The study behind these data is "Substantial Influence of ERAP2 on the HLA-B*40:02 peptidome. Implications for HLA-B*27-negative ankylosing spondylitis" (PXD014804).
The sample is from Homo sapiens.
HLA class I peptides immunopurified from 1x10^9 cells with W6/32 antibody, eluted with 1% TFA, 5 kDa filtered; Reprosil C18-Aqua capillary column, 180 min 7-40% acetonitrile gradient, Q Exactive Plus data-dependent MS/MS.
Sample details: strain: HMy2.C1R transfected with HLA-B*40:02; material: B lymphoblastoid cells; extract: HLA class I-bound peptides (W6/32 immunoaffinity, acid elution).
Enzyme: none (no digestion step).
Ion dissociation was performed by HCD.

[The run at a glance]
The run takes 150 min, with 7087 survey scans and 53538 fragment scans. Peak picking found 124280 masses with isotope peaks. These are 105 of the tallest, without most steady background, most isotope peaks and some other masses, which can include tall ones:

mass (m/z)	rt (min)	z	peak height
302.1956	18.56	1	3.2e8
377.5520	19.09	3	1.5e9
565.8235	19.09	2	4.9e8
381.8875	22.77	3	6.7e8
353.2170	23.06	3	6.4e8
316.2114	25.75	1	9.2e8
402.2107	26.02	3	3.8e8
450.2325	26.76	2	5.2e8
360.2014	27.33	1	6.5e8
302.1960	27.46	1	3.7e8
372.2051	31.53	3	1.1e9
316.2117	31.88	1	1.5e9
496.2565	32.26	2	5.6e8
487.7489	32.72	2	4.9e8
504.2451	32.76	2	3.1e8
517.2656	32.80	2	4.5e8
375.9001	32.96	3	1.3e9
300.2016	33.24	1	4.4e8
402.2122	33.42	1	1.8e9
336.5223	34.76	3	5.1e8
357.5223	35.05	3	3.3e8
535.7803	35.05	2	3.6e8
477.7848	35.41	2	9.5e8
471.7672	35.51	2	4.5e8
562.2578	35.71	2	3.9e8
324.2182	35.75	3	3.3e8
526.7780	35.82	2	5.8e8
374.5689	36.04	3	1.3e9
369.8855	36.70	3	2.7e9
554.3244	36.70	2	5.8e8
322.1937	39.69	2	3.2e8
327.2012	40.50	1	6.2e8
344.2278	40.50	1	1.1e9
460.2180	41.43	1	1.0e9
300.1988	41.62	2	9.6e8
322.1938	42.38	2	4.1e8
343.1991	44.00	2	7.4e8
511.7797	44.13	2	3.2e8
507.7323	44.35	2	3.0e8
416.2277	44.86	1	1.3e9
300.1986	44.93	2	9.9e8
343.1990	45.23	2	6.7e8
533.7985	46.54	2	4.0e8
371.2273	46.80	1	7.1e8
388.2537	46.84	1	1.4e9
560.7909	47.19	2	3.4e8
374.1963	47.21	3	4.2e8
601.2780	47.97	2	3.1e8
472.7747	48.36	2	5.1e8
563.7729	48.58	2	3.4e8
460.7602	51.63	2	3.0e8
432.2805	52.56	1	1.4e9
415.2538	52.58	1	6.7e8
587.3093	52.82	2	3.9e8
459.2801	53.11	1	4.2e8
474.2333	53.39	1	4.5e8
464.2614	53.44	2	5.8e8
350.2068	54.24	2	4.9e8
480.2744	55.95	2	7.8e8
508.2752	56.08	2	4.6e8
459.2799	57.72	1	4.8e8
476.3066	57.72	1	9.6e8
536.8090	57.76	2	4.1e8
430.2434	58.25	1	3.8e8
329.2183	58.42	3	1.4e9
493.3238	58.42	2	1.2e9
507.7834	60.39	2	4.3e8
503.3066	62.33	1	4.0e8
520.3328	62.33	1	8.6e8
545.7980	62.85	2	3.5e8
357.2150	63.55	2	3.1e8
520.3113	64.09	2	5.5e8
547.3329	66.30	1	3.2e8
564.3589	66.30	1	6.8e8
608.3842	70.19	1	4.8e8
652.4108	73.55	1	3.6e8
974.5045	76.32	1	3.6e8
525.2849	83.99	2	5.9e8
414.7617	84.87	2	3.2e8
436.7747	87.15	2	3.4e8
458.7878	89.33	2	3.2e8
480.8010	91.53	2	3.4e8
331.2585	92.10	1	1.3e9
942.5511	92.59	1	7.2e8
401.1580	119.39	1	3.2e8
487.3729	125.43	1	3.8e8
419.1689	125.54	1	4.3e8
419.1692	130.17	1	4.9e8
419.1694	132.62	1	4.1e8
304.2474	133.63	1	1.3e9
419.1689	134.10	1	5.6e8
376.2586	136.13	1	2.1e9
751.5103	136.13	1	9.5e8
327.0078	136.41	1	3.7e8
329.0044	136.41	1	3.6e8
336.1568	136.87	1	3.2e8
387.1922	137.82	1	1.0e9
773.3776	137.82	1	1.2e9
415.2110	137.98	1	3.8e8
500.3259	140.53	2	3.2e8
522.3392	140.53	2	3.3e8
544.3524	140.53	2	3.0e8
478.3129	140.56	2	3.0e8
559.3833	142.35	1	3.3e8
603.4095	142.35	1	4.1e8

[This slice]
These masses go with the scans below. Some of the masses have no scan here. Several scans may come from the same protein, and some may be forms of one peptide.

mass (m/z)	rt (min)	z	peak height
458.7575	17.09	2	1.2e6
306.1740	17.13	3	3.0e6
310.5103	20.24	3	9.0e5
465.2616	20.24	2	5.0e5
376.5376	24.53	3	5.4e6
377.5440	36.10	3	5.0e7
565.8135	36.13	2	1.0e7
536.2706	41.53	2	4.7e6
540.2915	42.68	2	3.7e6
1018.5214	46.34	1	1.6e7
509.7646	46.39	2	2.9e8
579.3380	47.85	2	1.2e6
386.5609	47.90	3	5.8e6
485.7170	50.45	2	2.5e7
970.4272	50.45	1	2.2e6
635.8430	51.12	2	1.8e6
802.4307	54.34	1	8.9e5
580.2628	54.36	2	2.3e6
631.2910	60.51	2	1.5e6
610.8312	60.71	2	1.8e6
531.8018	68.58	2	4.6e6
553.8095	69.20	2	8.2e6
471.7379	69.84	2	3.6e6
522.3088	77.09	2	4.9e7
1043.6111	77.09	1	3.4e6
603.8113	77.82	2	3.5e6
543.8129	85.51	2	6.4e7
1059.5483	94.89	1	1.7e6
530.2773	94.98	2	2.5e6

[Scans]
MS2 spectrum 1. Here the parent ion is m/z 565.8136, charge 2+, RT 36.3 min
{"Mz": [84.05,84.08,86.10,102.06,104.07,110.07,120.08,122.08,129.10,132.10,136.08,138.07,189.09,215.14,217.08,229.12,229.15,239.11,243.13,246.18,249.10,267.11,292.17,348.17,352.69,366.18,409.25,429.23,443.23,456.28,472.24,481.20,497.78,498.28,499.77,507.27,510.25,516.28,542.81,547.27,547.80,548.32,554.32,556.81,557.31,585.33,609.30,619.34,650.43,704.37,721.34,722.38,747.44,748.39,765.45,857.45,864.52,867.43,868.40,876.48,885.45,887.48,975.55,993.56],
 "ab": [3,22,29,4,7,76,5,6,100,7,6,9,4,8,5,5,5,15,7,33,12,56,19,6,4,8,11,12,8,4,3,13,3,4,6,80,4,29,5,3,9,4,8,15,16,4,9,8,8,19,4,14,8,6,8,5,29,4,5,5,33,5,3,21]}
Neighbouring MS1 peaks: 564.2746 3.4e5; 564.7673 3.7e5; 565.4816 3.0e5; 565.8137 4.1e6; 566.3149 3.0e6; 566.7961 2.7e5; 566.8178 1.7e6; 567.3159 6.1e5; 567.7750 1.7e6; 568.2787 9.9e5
Best match: HEVDKLYKV
Chance of being right: 0.99
Peak annotations: 84.05 imm. E-H2O, 84.08 imm. K-NH3, 86.10 imm. L/I, 102.06 imm. E, 110.07 imm. H, 136.08 imm. Y, 229.12 internal EV, 229.15 y2-NH3, 239.11 a2, 246.18 y2, 249.10 b2-H2O, 267.11 b2, 292.17 internal YK, 348.17 b3-H2O, 352.69 b6-H2O^2, 366.18 b3, 409.25 y3, 443.23 b7^2, 456.28 internal VDKL, 472.24 internal EVDK, 481.20 b4, 507.27 b8^2, 556.81 precursor-H2O^2, 557.31 precursor-NH3^2, 609.30 b5, 650.43 y5, 704.37 b6-H2O, 722.38 b6, 747.44 y6-H2O, 765.45 y6, 857.45 a7, 864.52 y7, 867.43 b7-H2O, 885.45 b7, 975.55 y8-H2O, 993.56 y8

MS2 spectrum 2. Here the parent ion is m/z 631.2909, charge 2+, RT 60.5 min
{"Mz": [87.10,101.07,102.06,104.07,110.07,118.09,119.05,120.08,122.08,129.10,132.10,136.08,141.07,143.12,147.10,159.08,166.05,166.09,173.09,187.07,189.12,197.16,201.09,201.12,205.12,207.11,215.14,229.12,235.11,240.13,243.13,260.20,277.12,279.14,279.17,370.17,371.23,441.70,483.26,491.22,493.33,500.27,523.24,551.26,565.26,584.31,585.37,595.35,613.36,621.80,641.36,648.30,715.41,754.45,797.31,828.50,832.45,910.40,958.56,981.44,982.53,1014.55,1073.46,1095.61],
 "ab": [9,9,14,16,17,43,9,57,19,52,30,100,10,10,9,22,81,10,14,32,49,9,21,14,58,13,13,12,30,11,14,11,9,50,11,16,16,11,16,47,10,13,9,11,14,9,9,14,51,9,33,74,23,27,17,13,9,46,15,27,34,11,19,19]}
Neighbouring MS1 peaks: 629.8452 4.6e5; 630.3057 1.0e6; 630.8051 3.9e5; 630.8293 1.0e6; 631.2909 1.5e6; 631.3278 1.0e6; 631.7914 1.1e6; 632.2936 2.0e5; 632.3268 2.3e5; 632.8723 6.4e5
Best match: GEM[Oxidation]GKDYIYAV
Chance of being right: 0.99
Peak annotations: 102.06 imm. E, 118.09 y1, 136.08 imm. Y, 159.08 a2, 187.07 b2, 189.12 y2, 797.31 b7, 910.40 b8, 1073.46 b9
Likely interfering peptide: KEIELPSGQLM[Oxidation] (2+), giving 166.05 y1, 279.14 y2, 371.23 b3, 500.27 b4, 613.36 b5, 648.30 y6, 982.53 b9

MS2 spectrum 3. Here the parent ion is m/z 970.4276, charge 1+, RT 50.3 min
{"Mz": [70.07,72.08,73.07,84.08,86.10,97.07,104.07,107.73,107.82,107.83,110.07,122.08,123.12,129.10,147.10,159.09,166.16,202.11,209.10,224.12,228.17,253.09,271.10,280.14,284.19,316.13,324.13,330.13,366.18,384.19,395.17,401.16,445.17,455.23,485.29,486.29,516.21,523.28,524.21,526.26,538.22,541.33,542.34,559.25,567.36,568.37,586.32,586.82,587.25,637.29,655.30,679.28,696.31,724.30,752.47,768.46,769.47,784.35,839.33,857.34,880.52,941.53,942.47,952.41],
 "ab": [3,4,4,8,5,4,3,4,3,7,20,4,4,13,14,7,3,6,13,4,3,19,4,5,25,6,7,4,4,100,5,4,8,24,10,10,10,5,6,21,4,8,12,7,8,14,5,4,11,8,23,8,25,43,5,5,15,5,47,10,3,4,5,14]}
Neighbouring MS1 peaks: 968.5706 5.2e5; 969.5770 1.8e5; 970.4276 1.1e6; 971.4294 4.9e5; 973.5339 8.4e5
Best match: WEEAAHDL
Chance of being right: 0.99
Peak annotations: 86.10 imm. L/I, 110.07 imm. H, 159.09 imm. W, 209.10 internal AH, 253.09 internal HD, 280.14 internal AAH, 316.13 b2, 324.13 internal AHD, 330.13 internal EEA, 366.18 y3-H2O, 384.19 y3, 395.17 internal AAHD, 401.16 internal EEAA, 445.17 b3, 455.23 y4, 516.21 b4, 526.26 y5, 559.25 a5, 587.25 b5, 637.29 y6-H2O, 655.30 y6, 696.31 a6, 724.30 b6, 784.35 y7, 839.33 b7, 952.41 precursor-H2O

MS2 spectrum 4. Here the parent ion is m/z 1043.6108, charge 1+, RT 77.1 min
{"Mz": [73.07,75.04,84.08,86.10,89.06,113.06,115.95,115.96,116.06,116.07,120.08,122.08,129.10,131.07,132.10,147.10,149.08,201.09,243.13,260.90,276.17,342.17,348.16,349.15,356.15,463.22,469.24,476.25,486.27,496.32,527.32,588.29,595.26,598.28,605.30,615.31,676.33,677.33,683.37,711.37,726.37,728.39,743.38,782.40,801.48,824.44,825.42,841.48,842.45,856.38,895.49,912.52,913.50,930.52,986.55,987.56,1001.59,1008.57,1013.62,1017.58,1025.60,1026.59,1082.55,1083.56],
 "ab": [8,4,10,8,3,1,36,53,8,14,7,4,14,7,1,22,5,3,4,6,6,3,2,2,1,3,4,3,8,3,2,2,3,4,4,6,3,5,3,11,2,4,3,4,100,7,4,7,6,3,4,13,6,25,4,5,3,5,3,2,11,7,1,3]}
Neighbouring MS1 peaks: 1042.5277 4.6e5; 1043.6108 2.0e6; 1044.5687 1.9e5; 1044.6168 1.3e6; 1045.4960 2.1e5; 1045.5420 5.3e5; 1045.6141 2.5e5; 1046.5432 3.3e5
Best match: LESRELLAL
Chance of being right: 0.99
Peak annotations: 86.10 imm. L/I, 132.10 y1, 243.13 b2, 469.24 b4-NH3, 486.27 b4, 598.28 b5-NH3, 615.31 b5, 711.37 b6-NH3, 728.39 b6, 801.48 y7, 824.44 b7-NH3, 841.48 b7, 895.49 b8-NH3, 912.52 b8, 913.50 y8-NH3, 930.52 y8, 1025.60 precursor-H2O, 1026.59 precursor-NH3

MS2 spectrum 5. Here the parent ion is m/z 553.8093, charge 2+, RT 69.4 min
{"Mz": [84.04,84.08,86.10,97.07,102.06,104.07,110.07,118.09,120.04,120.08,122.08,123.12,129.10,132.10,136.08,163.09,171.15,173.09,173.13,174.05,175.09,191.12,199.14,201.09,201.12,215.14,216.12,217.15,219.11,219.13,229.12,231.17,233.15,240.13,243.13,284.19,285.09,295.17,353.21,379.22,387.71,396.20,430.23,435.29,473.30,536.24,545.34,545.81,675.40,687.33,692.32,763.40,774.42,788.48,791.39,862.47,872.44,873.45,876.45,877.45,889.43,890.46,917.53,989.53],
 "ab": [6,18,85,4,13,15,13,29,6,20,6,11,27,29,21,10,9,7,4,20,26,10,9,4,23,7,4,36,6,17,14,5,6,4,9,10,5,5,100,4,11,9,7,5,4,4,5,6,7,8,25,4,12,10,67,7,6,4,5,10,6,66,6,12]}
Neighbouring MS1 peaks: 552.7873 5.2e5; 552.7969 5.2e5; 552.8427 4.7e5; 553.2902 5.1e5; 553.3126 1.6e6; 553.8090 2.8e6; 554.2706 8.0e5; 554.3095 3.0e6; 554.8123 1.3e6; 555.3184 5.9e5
Best match: KEYDGVVVVV
Chance of being right: 0.99
Peak annotations: 84.04 imm. E-H2O, 84.08 imm. K-NH3, 102.06 imm. E, 118.09 y1, 136.08 imm. Y, 199.14 y2-H2O, 217.15 y2, 240.13 b2-H2O, 396.20 b7^2, 536.24 b4, 692.32 b6, 763.40 a7, 791.39 b7, 890.46 b8, 989.53 b9

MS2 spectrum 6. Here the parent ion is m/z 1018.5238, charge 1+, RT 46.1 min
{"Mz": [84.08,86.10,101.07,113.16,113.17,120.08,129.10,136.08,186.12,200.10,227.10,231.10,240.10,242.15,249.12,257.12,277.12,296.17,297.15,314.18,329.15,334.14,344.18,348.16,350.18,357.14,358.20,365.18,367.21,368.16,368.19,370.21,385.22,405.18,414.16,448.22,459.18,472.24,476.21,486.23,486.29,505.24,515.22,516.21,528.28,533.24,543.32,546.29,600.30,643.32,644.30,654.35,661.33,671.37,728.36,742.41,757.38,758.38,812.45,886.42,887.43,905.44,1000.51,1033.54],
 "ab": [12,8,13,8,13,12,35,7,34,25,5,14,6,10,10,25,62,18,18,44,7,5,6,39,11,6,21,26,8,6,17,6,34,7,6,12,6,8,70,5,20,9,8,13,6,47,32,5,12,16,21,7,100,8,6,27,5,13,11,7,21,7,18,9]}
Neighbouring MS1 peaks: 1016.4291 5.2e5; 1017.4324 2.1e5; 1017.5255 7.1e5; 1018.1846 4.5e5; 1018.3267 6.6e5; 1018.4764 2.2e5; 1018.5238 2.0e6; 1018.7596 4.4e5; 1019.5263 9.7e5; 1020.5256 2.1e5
Best match: FEAQGKPEL
Chance of being right: 0.99
Peak annotations: 84.08 imm. K-NH3, 86.10 imm. L/I, 101.07 imm. Q, 120.08 imm. F, 186.12 internal GK, 200.10 internal AQ, 227.10 internal PE, 249.12 a2, 257.12 internal AQG, 277.12 b2, 314.18 internal QGK, 329.15 internal EAQ, 348.16 b3, 358.20 y3, 385.22 internal AQGK, 448.22 a4, 459.18 b4-NH3, 476.21 b4, 486.29 y4, 505.24 a5, 515.22 b5-H2O, 516.21 b5-NH3, 533.24 b5, 543.32 y5, 643.32 b6-H2O, 644.30 b6-NH3, 654.35 y6-NH3, 661.33 b6, 671.37 y6, 742.41 y7, 758.38 b7, 887.43 b8, 1000.51 precursor-H2O

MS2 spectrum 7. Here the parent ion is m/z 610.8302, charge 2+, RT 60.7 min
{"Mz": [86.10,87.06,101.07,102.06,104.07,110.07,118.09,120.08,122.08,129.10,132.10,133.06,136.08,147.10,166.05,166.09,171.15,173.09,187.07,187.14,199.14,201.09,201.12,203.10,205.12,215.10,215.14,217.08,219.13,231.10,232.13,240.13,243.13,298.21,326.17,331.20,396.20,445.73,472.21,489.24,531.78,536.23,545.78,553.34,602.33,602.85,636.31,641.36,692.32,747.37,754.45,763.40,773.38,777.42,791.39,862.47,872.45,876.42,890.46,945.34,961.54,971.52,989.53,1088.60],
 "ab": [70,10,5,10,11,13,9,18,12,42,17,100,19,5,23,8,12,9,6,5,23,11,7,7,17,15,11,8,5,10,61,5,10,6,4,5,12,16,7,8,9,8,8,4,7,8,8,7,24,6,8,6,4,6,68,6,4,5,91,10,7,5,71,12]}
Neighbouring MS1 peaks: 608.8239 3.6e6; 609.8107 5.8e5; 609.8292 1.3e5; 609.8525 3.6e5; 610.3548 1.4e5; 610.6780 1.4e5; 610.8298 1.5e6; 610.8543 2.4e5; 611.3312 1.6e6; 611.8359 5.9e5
Relative to scan 5, this peptide measures about 114.04 Da heavier. Shared peaks include scan 5's b4, b6, b7, b7^2, b8 and b9. Shifted by that mass: scan 5's y1 to 232.13 (y2 here), y2 to 331.20 (y3 here).
Best match: KEYDGVVVVVN
Chance of being right: 0.99
Peak annotations: 87.06 imm. N, 102.06 imm. E, 133.06 y1, 136.08 imm. Y, 171.15 internal VV-CO, 199.14 internal VV, 215.10 y2-NH3, 232.13 y2, 240.13 b2-H2O, 298.21 internal VVV, 331.20 y3, 396.20 b7^2, 445.73 b8^2, 536.23 b4, 692.32 b6, 763.40 a7, 773.38 b7-H2O, 791.39 b7, 862.47 a8, 872.45 b8-H2O, 890.46 b8, 961.54 a9, 971.52 b9-H2O, 989.53 b9, 1088.60 b10

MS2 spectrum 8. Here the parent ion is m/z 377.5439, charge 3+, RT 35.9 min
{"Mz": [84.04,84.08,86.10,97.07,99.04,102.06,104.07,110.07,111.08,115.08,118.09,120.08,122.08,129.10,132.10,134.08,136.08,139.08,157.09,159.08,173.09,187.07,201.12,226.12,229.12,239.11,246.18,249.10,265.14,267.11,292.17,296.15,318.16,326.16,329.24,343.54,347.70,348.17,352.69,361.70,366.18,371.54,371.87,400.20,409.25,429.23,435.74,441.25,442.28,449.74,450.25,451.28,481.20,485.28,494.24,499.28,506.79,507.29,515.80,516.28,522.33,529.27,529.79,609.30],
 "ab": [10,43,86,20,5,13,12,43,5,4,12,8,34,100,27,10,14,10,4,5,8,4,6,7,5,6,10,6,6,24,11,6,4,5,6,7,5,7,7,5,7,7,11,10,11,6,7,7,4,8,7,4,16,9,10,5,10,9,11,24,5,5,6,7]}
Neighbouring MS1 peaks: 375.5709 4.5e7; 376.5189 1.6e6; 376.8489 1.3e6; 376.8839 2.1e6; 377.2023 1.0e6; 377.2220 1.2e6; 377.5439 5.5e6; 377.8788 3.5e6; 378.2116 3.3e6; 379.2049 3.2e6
Same neutral mass as scan 1, at another charge and at about the same time. Recurring here: scan 1's b2, b3, b4, b5, y2 and y3.
Best match: HEVDKLYKV
Chance of being right: 0.99
Peak annotations: 84.04 imm. E-H2O, 84.08 imm. K-NH3, 86.10 imm. L/I, 102.06 imm. E, 110.07 imm. H, 118.09 y1, 136.08 imm. Y, 239.11 a2, 246.18 y2, 249.10 b2-H2O, 267.11 b2, 296.15 b5-H2O^2, 348.17 b3-H2O, 352.69 b6-H2O^2, 361.70 b6^2, 366.18 b3, 371.54 precursor-H2O^3, 371.87 precursor-NH3^3, 409.25 y3, 481.20 b4, 522.33 y4, 609.30 b5

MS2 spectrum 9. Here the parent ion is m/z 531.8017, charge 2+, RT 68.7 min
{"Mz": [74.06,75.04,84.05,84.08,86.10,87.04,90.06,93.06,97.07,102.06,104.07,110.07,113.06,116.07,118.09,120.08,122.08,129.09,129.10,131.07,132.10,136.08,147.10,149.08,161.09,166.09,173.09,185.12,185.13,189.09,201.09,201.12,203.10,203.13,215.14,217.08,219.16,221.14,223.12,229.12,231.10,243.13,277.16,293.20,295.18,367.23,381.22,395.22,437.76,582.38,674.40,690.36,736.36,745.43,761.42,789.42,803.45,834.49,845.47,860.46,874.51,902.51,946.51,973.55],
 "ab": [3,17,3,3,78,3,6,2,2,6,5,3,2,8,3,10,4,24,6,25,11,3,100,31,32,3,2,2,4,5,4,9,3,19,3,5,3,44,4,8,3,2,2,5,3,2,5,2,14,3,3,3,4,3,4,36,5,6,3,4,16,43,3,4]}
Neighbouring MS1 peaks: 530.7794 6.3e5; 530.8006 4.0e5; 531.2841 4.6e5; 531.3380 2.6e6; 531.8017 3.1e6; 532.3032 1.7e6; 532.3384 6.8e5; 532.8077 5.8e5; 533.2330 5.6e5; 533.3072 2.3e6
Best match: VEIRSGFLAA
Chance of being right: 0.90
Peak annotations: 84.05 imm. E-H2O, 86.10 imm. L/I, 90.06 y1, 102.06 imm. E, 120.08 imm. F, 161.09 y2, 201.12 a2, 229.12 b2, 395.22 b7^2, 789.42 b7, 834.49 y8, 902.51 b8, 946.51 y9-NH3, 973.55 b9

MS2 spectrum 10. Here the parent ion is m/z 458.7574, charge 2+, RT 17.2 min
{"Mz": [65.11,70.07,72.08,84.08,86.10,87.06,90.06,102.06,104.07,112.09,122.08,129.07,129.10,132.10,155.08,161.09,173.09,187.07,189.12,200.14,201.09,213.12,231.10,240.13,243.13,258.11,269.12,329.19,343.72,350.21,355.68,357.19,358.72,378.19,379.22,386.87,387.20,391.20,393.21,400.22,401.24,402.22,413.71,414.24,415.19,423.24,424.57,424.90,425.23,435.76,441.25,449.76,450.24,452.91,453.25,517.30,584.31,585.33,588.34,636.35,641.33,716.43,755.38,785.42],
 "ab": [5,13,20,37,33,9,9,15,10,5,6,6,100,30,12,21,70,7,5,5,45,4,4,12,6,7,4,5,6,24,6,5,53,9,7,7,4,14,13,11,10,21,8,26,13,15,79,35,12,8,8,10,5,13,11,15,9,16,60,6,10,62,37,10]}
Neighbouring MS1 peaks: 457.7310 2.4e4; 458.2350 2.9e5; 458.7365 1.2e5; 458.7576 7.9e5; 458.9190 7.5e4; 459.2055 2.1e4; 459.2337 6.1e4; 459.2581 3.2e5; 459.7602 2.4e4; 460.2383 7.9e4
Best match: AEKAKAGEL
Chance of being right: 0.98
Peak annotations: 84.08 imm. K-NH3, 86.10 imm. L/I, 102.06 imm. E, 129.07 internal AG, 132.10 y1, 173.09 a2, 187.07 internal GE, 200.14 internal KA, 201.09 b2, 243.13 y2-H2O, 258.11 internal AGE, 329.19 b3, 350.21 y7-NH3^2, 358.72 y7^2, 393.21 b8^2, 400.22 b4, 414.24 y8-H2O^2, 423.24 y8^2, 449.76 precursor-H2O^2, 450.24 precursor-NH3^2, 517.30 y5, 588.34 y6, 716.43 y7, 785.42 b8

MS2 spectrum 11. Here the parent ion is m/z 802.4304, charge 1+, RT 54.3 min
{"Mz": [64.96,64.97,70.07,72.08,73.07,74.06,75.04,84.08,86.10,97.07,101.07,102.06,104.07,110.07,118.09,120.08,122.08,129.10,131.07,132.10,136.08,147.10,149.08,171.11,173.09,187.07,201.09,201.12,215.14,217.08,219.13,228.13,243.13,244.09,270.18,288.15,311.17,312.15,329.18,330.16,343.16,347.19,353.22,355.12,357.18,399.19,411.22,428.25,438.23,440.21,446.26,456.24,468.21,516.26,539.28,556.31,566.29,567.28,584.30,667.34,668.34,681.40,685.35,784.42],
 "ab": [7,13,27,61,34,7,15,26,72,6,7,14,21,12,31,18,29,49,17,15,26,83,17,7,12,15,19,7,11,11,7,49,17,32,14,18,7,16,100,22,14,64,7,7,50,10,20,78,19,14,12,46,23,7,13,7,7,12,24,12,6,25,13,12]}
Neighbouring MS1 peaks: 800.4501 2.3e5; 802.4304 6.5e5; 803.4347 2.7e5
Best match: GEGLVQTV
Chance of being right: 0.98
Peak annotations: 72.08 imm. V, 74.06 imm. T, 86.10 imm. L/I, 101.07 imm. Q, 102.06 imm. E, 118.09 y1, 187.07 b2, 201.12 y2-H2O, 219.13 y2, 244.09 b3, 270.18 internal GLV, 329.18 y3-H2O, 347.19 y3, 357.18 b4, 428.25 y4-H2O, 438.23 b5-H2O, 446.26 y4, 456.24 b5, 556.31 a6, 566.29 b6-H2O, 567.28 b6-NH3, 584.30 b6, 667.34 b7-H2O, 685.35 b7, 784.42 precursor-H2O

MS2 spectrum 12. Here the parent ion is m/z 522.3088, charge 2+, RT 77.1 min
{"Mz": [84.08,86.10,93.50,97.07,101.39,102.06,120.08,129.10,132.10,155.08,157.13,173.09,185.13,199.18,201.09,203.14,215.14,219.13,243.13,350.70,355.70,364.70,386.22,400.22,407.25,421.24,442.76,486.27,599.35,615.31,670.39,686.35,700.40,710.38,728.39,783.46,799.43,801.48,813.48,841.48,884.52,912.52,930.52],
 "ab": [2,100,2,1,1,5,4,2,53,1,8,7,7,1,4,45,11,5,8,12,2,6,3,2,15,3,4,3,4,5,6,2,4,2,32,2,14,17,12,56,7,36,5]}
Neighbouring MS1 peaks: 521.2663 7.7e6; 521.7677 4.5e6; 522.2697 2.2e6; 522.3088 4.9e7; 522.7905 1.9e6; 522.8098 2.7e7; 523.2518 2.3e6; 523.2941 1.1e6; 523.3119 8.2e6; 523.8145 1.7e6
The same neutral mass as scan 4, at another charge and at about the same time. The peaks in common include that scan's b4, b5, b6, b7, b8, y1, y7 and y8.
Best match: LESRELLAL
Chance of being right: 0.95
Other candidates: LERLSELAL (prob. 0.05)
More than one peptide fits the precursor and some of the fragments.
Peak annotations (first sequence): 86.10 imm. L/I, 102.06 imm. E, 132.10 y1, 185.13 y2-H2O, 203.14 y2, 215.14 a2, 243.13 b2, 355.70 b6-H2O^2, 364.70 b6^2, 421.24 b7^2, 486.27 b4, 615.31 b5, 700.40 a6, 710.38 b6-H2O, 728.39 b6, 801.48 y7, 813.48 a7, 841.48 b7, 884.52 a8, 912.52 b8, 930.52 y8

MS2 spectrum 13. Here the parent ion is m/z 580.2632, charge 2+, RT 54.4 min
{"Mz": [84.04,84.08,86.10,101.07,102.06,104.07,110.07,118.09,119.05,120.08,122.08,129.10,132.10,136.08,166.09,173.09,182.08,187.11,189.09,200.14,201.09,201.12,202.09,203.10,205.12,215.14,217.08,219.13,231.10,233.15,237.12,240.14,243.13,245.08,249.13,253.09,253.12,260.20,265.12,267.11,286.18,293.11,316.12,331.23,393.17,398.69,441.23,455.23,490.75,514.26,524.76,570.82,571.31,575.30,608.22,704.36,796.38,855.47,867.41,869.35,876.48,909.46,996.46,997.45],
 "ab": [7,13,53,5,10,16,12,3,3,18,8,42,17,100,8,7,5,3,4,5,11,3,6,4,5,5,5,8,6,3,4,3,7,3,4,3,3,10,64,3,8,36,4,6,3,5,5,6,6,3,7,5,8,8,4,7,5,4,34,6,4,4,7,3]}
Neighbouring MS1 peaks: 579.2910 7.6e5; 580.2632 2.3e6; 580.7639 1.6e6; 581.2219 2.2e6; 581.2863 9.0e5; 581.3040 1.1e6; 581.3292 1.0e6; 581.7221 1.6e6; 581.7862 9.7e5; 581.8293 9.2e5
Best match: YEYEDEAKL
Chance of being right: 0.99
Peak annotations: 84.04 imm. E-H2O, 84.08 imm. K-NH3, 86.10 imm. L/I, 102.06 imm. E, 132.10 y1, 136.08 imm. Y, 173.09 internal EA-CO, 200.14 internal AK, 201.09 internal EA, 217.08 internal ED-CO, 245.08 internal ED, 260.20 y2, 265.12 a2, 293.11 b2, 316.12 internal DEA, 331.23 y3, 575.30 y5, 867.41 y7, 996.46 y8

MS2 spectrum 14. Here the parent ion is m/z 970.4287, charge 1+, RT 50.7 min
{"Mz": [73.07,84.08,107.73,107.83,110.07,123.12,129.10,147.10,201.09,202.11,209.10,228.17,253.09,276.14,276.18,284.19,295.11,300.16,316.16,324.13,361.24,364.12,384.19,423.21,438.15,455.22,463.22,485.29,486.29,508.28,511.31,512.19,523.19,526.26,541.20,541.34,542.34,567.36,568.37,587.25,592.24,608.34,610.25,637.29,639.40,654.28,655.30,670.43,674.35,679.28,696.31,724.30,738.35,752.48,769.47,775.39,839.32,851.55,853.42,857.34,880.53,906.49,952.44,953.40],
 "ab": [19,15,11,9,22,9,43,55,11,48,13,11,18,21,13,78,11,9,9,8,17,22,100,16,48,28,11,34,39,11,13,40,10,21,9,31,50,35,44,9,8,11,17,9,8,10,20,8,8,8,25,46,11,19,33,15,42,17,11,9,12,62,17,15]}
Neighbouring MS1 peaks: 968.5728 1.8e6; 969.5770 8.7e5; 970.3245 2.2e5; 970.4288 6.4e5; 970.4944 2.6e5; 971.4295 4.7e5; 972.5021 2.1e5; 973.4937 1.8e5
Same precursor as scan 3 and at about the same time. The peaks in common include that scan's b5, b6, b7, y3, y4, y5 and y6.
Best match: WEEAAHDL
Chance of being right: 0.99
Peak annotations: 110.07 imm. H, 324.13 internal AHD, 384.19 y3, 455.22 y4, 526.26 y5, 587.25 b5, 637.29 y6-H2O, 655.30 y6, 696.31 a6, 724.30 b6, 839.32 b7, 953.40 precursor-NH3

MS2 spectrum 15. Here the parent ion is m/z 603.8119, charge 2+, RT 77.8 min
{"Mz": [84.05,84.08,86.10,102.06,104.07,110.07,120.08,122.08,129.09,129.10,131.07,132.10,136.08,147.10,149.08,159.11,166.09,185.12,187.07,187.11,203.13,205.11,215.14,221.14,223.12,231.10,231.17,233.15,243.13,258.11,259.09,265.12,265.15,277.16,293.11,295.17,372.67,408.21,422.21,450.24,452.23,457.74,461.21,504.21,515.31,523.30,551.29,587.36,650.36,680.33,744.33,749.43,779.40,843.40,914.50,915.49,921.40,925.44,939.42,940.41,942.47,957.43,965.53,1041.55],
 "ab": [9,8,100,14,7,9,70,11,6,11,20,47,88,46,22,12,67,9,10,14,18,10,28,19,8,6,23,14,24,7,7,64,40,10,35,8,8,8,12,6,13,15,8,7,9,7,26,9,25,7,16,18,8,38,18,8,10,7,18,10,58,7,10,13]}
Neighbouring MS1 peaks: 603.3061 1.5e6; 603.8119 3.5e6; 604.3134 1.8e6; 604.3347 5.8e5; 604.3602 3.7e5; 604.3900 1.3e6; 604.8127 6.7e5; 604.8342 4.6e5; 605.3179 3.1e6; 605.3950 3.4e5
Best match: YESINHVVVF
Chance of being right: 0.99
Peak annotations: 84.05 imm. E-H2O, 86.10 imm. L/I, 102.06 imm. E, 110.07 imm. H, 120.08 imm. F, 136.08 imm. Y, 166.09 y1, 265.12 a2, 265.15 y2, 293.11 b2, 372.67 b6^2, 422.21 b7^2, 450.24 internal NHVV, 452.23 internal SINH, 744.33 b6, 843.40 b7, 914.50 y8, 925.44 b8-NH3, 942.47 b8

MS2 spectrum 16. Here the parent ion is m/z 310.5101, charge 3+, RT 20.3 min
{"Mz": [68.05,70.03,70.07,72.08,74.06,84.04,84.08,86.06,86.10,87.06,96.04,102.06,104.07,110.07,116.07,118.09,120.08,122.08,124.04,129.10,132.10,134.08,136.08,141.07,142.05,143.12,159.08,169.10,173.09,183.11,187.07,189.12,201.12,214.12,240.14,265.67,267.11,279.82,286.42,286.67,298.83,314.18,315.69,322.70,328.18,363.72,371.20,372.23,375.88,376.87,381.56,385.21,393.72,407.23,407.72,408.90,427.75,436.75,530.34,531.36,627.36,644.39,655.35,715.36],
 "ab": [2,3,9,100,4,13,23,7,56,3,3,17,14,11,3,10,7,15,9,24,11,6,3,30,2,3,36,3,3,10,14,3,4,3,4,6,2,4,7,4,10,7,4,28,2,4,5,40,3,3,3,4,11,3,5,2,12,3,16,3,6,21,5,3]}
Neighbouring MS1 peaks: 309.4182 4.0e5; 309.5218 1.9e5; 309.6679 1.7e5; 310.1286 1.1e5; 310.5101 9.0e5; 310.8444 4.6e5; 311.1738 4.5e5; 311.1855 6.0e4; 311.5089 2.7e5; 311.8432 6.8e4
Best match: GEVNGRKGL
Chance of being right: 0.99
Peak annotations: 72.08 imm. V, 84.04 imm. E-H2O, 84.08 imm. K-NH3, 86.10 imm. L/I, 87.06 imm. N, 102.06 imm. E, 132.10 y1, 159.08 a2, 187.07 b2, 189.12 y2, 214.12 internal VN, 265.67 y5^2, 314.18 y6-NH3^2, 322.70 y6^2, 363.72 y7-NH3^2, 371.20 b7^2, 372.23 y7^2, 427.75 y8-H2O^2, 436.75 y8^2, 530.34 y5, 627.36 y6-NH3, 644.39 y6

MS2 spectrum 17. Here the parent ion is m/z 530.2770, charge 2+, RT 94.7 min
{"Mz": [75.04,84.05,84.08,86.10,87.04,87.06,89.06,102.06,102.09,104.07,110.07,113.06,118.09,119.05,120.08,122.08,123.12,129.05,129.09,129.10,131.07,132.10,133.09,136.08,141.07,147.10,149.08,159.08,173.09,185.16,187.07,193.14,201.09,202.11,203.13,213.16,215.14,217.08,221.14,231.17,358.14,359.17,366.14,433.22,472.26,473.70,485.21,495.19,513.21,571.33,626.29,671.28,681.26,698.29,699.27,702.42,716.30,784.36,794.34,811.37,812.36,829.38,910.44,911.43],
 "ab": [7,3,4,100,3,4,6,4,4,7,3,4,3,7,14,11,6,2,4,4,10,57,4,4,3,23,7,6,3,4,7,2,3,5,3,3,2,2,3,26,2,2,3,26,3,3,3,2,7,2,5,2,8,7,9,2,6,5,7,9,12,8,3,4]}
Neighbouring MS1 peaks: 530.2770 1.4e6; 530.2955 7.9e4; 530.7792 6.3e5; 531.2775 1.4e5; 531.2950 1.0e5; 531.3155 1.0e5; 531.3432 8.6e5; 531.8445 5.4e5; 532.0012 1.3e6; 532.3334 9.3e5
Best match: GENGPGGFIVL
Chance of being right: 0.99
Peak annotations: 84.05 imm. E-H2O, 86.10 imm. L/I, 87.06 imm. N, 102.06 imm. E, 120.08 imm. F, 132.10 y1, 159.08 a2, 187.07 b2, 213.16 y2-H2O, 231.17 y2, 358.14 b4, 359.17 internal PGGF, 472.26 internal PGGFI, 571.33 internal PGGFIV, 698.29 b8-H2O, 699.27 b8-NH3, 702.42 y7, 716.30 b8, 811.37 b9-H2O, 812.36 b9-NH3, 829.38 b9, 910.44 b10-H2O, 911.43 b10-NH3

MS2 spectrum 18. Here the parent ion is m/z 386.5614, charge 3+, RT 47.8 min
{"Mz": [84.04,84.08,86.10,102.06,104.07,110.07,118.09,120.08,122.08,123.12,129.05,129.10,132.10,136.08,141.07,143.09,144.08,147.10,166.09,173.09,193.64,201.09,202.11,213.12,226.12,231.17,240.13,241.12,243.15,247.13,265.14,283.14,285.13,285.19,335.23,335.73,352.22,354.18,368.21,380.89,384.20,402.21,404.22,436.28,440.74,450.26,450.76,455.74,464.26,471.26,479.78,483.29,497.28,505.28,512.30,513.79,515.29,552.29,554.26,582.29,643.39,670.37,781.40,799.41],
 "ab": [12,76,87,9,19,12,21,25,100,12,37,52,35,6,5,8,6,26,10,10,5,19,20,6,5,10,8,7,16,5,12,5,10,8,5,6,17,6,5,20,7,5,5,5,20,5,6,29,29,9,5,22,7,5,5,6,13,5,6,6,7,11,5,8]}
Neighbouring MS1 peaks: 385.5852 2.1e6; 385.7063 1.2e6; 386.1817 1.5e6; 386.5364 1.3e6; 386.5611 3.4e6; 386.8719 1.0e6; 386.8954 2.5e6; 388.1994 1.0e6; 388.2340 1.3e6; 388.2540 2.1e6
Best match: KEASVKFHVL
Chance of being right: 0.99
Peak annotations: 84.04 imm. E-H2O, 84.08 imm. K-NH3, 86.10 imm. L/I, 102.06 imm. E, 110.07 imm. H, 120.08 imm. F, 132.10 y1, 231.17 y2, 240.13 b2-H2O, 241.12 b2-NH3, 380.89 precursor-NH3^3, 384.20 internal FHV, 455.74 b8-NH3^2, 464.26 b8^2, 505.28 b9-NH3^2, 512.30 internal VKFH, 513.79 b9^2, 515.29 y4, 643.39 y5

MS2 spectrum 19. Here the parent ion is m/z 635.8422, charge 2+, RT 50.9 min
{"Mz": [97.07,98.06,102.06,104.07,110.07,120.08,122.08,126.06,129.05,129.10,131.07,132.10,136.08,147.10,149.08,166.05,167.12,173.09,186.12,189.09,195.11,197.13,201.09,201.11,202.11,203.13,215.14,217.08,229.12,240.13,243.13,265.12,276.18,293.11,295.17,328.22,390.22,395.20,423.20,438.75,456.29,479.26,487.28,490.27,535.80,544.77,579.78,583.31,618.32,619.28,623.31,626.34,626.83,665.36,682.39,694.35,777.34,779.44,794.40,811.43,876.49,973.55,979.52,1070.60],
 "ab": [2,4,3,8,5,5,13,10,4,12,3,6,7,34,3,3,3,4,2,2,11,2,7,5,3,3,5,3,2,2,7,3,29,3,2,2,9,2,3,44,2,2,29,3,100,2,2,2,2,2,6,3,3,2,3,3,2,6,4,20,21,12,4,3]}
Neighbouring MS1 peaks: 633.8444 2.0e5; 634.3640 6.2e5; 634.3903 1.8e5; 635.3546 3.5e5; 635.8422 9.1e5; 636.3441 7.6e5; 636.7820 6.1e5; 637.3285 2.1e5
Best match: AEPPPPPEPARI
Chance of being right: 0.98
Peak annotations: 102.06 imm. E, 132.10 y1, 167.12 internal PP-CO, 173.09 a2, 195.11 internal PP, 201.09 b2, 390.22 y7^2, 395.20 b4, 438.75 y8^2, 456.29 y4, 487.28 y9^2, 535.80 y10^2, 626.83 precursor-H2O^2, 665.36 y6-NH3, 682.39 y6, 779.44 y7, 876.49 y8, 973.55 y9, 1070.60 y10

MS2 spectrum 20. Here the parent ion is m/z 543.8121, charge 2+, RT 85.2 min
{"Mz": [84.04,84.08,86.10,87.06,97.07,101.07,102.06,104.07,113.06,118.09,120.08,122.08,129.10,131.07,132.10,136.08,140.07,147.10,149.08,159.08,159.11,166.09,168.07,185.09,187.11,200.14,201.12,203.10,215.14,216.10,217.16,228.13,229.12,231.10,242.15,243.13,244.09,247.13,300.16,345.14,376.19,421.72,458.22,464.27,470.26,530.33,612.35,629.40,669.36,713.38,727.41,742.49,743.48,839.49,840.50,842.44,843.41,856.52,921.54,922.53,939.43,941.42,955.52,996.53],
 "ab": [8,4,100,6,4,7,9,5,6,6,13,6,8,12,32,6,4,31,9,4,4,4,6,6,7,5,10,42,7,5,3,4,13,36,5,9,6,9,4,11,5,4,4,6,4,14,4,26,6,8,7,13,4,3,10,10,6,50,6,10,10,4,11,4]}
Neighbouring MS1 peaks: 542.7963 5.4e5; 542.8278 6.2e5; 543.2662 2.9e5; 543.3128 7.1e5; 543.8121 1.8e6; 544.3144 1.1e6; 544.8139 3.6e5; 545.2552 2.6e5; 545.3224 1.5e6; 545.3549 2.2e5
Best match: TENLVRELL
Chance of being right: 0.99
Peak annotations: 84.04 imm. E-H2O, 86.10 imm. L/I, 87.06 imm. N, 102.06 imm. E, 132.10 y1, 200.14 internal NL-CO, 203.10 a2, 215.14 internal EL-CO, 216.10 internal EN-CO, 228.13 internal NL, 231.10 b2, 243.13 internal EL, 244.09 internal EN, 345.14 b3, 421.72 b7^2, 458.22 b4, 530.33 y4, 629.40 y5, 742.49 y6, 839.49 y7-NH3, 842.44 b7, 856.52 y7, 955.52 b8

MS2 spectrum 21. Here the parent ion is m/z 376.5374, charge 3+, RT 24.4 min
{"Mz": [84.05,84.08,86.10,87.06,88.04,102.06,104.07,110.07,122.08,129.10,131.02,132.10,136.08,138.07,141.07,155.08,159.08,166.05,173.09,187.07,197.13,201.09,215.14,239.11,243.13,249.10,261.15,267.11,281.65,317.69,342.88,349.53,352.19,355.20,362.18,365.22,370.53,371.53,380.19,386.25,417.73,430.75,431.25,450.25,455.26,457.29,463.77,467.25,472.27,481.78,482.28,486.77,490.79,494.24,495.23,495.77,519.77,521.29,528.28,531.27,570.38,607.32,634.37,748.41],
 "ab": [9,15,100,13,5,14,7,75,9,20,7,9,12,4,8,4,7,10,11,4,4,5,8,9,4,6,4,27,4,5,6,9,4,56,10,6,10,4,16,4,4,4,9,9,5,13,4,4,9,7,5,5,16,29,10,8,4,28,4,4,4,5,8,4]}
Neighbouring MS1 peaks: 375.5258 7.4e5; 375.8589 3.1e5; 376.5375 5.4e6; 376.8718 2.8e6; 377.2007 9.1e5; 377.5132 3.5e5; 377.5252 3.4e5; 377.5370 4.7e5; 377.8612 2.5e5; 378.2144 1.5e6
Best match: HELNLARKM[Oxidation]
Chance of being right: 0.99
Peak annotations: 84.05 imm. E-H2O, 84.08 imm. K-NH3, 86.10 imm. L/I, 87.06 imm. N, 102.06 imm. E, 110.07 imm. H, 166.05 y1, 215.14 internal EL-CO, 239.11 a2, 243.13 internal EL, 249.10 b2-H2O, 261.15 y4^2, 267.11 b2, 317.69 y5^2, 355.20 precursor-CH4SO^3, 362.18 b3-H2O, 370.53 precursor-H2O^3, 380.19 b3, 386.25 y3-CH4SO, 417.73 b7^2, 431.25 y7^2, 450.25 y3, 457.29 y4-CH4SO, 481.78 b8^2, 486.77 y8-H2O^2, 494.24 b4, 495.77 y8^2, 521.29 y4, 570.38 y5-CH4SO, 607.32 b5, 634.37 y5, 748.41 y6

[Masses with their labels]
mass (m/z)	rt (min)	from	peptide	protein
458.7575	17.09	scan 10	AEKAKAGEL	SF3B1
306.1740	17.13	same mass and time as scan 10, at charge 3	AEKAKAGEL	SF3B1
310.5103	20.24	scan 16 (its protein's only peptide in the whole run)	GEVNGRKGL	CRKL (rests on one peptide)
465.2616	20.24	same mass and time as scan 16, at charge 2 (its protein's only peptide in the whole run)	GEVNGRKGL	CRKL (rests on one peptide)
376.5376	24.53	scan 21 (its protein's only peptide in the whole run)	HELNLARKM[Oxidation]	NDUFA5 (rests on one peptide)
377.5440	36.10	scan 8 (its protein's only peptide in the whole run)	HEVDKLYKV	VPS33B (rests on one peptide)
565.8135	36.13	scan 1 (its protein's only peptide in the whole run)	HEVDKLYKV	VPS33B (rests on one peptide)
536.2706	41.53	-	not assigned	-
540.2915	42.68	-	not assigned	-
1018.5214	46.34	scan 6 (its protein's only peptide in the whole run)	FEAQGKPEL	PDRG1 (rests on one peptide)
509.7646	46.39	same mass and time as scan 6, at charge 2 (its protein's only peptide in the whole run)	FEAQGKPEL	PDRG1 (rests on one peptide)
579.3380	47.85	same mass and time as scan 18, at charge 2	KEASVKFHVL	CHD4
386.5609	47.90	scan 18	KEASVKFHVL	CHD4
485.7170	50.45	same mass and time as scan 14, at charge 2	WEEAAHDL	ST13P5 (or a close relative)
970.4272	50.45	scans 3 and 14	WEEAAHDL	ST13P5 (or a close relative)
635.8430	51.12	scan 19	AEPPPPPEPARI	CD99L2
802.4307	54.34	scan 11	GEGLVQTV	NOL6
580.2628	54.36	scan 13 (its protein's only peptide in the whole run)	YEYEDEAKL	USP13 (rests on one peptide)
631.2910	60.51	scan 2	GEM[Oxidation]GKDYIYAV	SF3B1
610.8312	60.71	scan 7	KEYDGVVVVVN	MT-ND6
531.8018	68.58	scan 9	VEIRSGFLAA	NOL6
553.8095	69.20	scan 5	KEYDGVVVVV	MT-ND6
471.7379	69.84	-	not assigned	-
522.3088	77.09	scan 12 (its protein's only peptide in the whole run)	LESRELLAL	NMD3 (rests on one peptide)
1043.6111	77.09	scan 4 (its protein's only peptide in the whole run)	LESRELLAL	NMD3 (rests on one peptide)
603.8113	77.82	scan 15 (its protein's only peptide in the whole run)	YESINHVVVF	HIKESHI (rests on one peptide)
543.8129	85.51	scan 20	TENLVRELL	PSAT1
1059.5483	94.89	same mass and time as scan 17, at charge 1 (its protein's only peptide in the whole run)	GENGPGGFIVL	STARD3 (rests on one peptide)
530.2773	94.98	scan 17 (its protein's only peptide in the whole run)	GENGPGGFIVL	STARD3 (rests on one peptide)

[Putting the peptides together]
- Scans 2 and 10: 2 peptides of Splicing factor 3B subunit 1 (SF3B1, O75533). These scans cover residues 173-181 and 1159-1169 of its 1304 residues.
- Scans 5 and 7: 2 peptides of NADH-ubiquinone oxidoreductase chain 6 (MT-ND6, P03923). These scans cover residues 107-117 of its 174 residues.
- Scans 9 and 11: 2 peptides of Nucleolar protein 6 (NOL6, Q9H6R4). These scans cover residues 931-940 and 1130-1137 of its 1146 residues.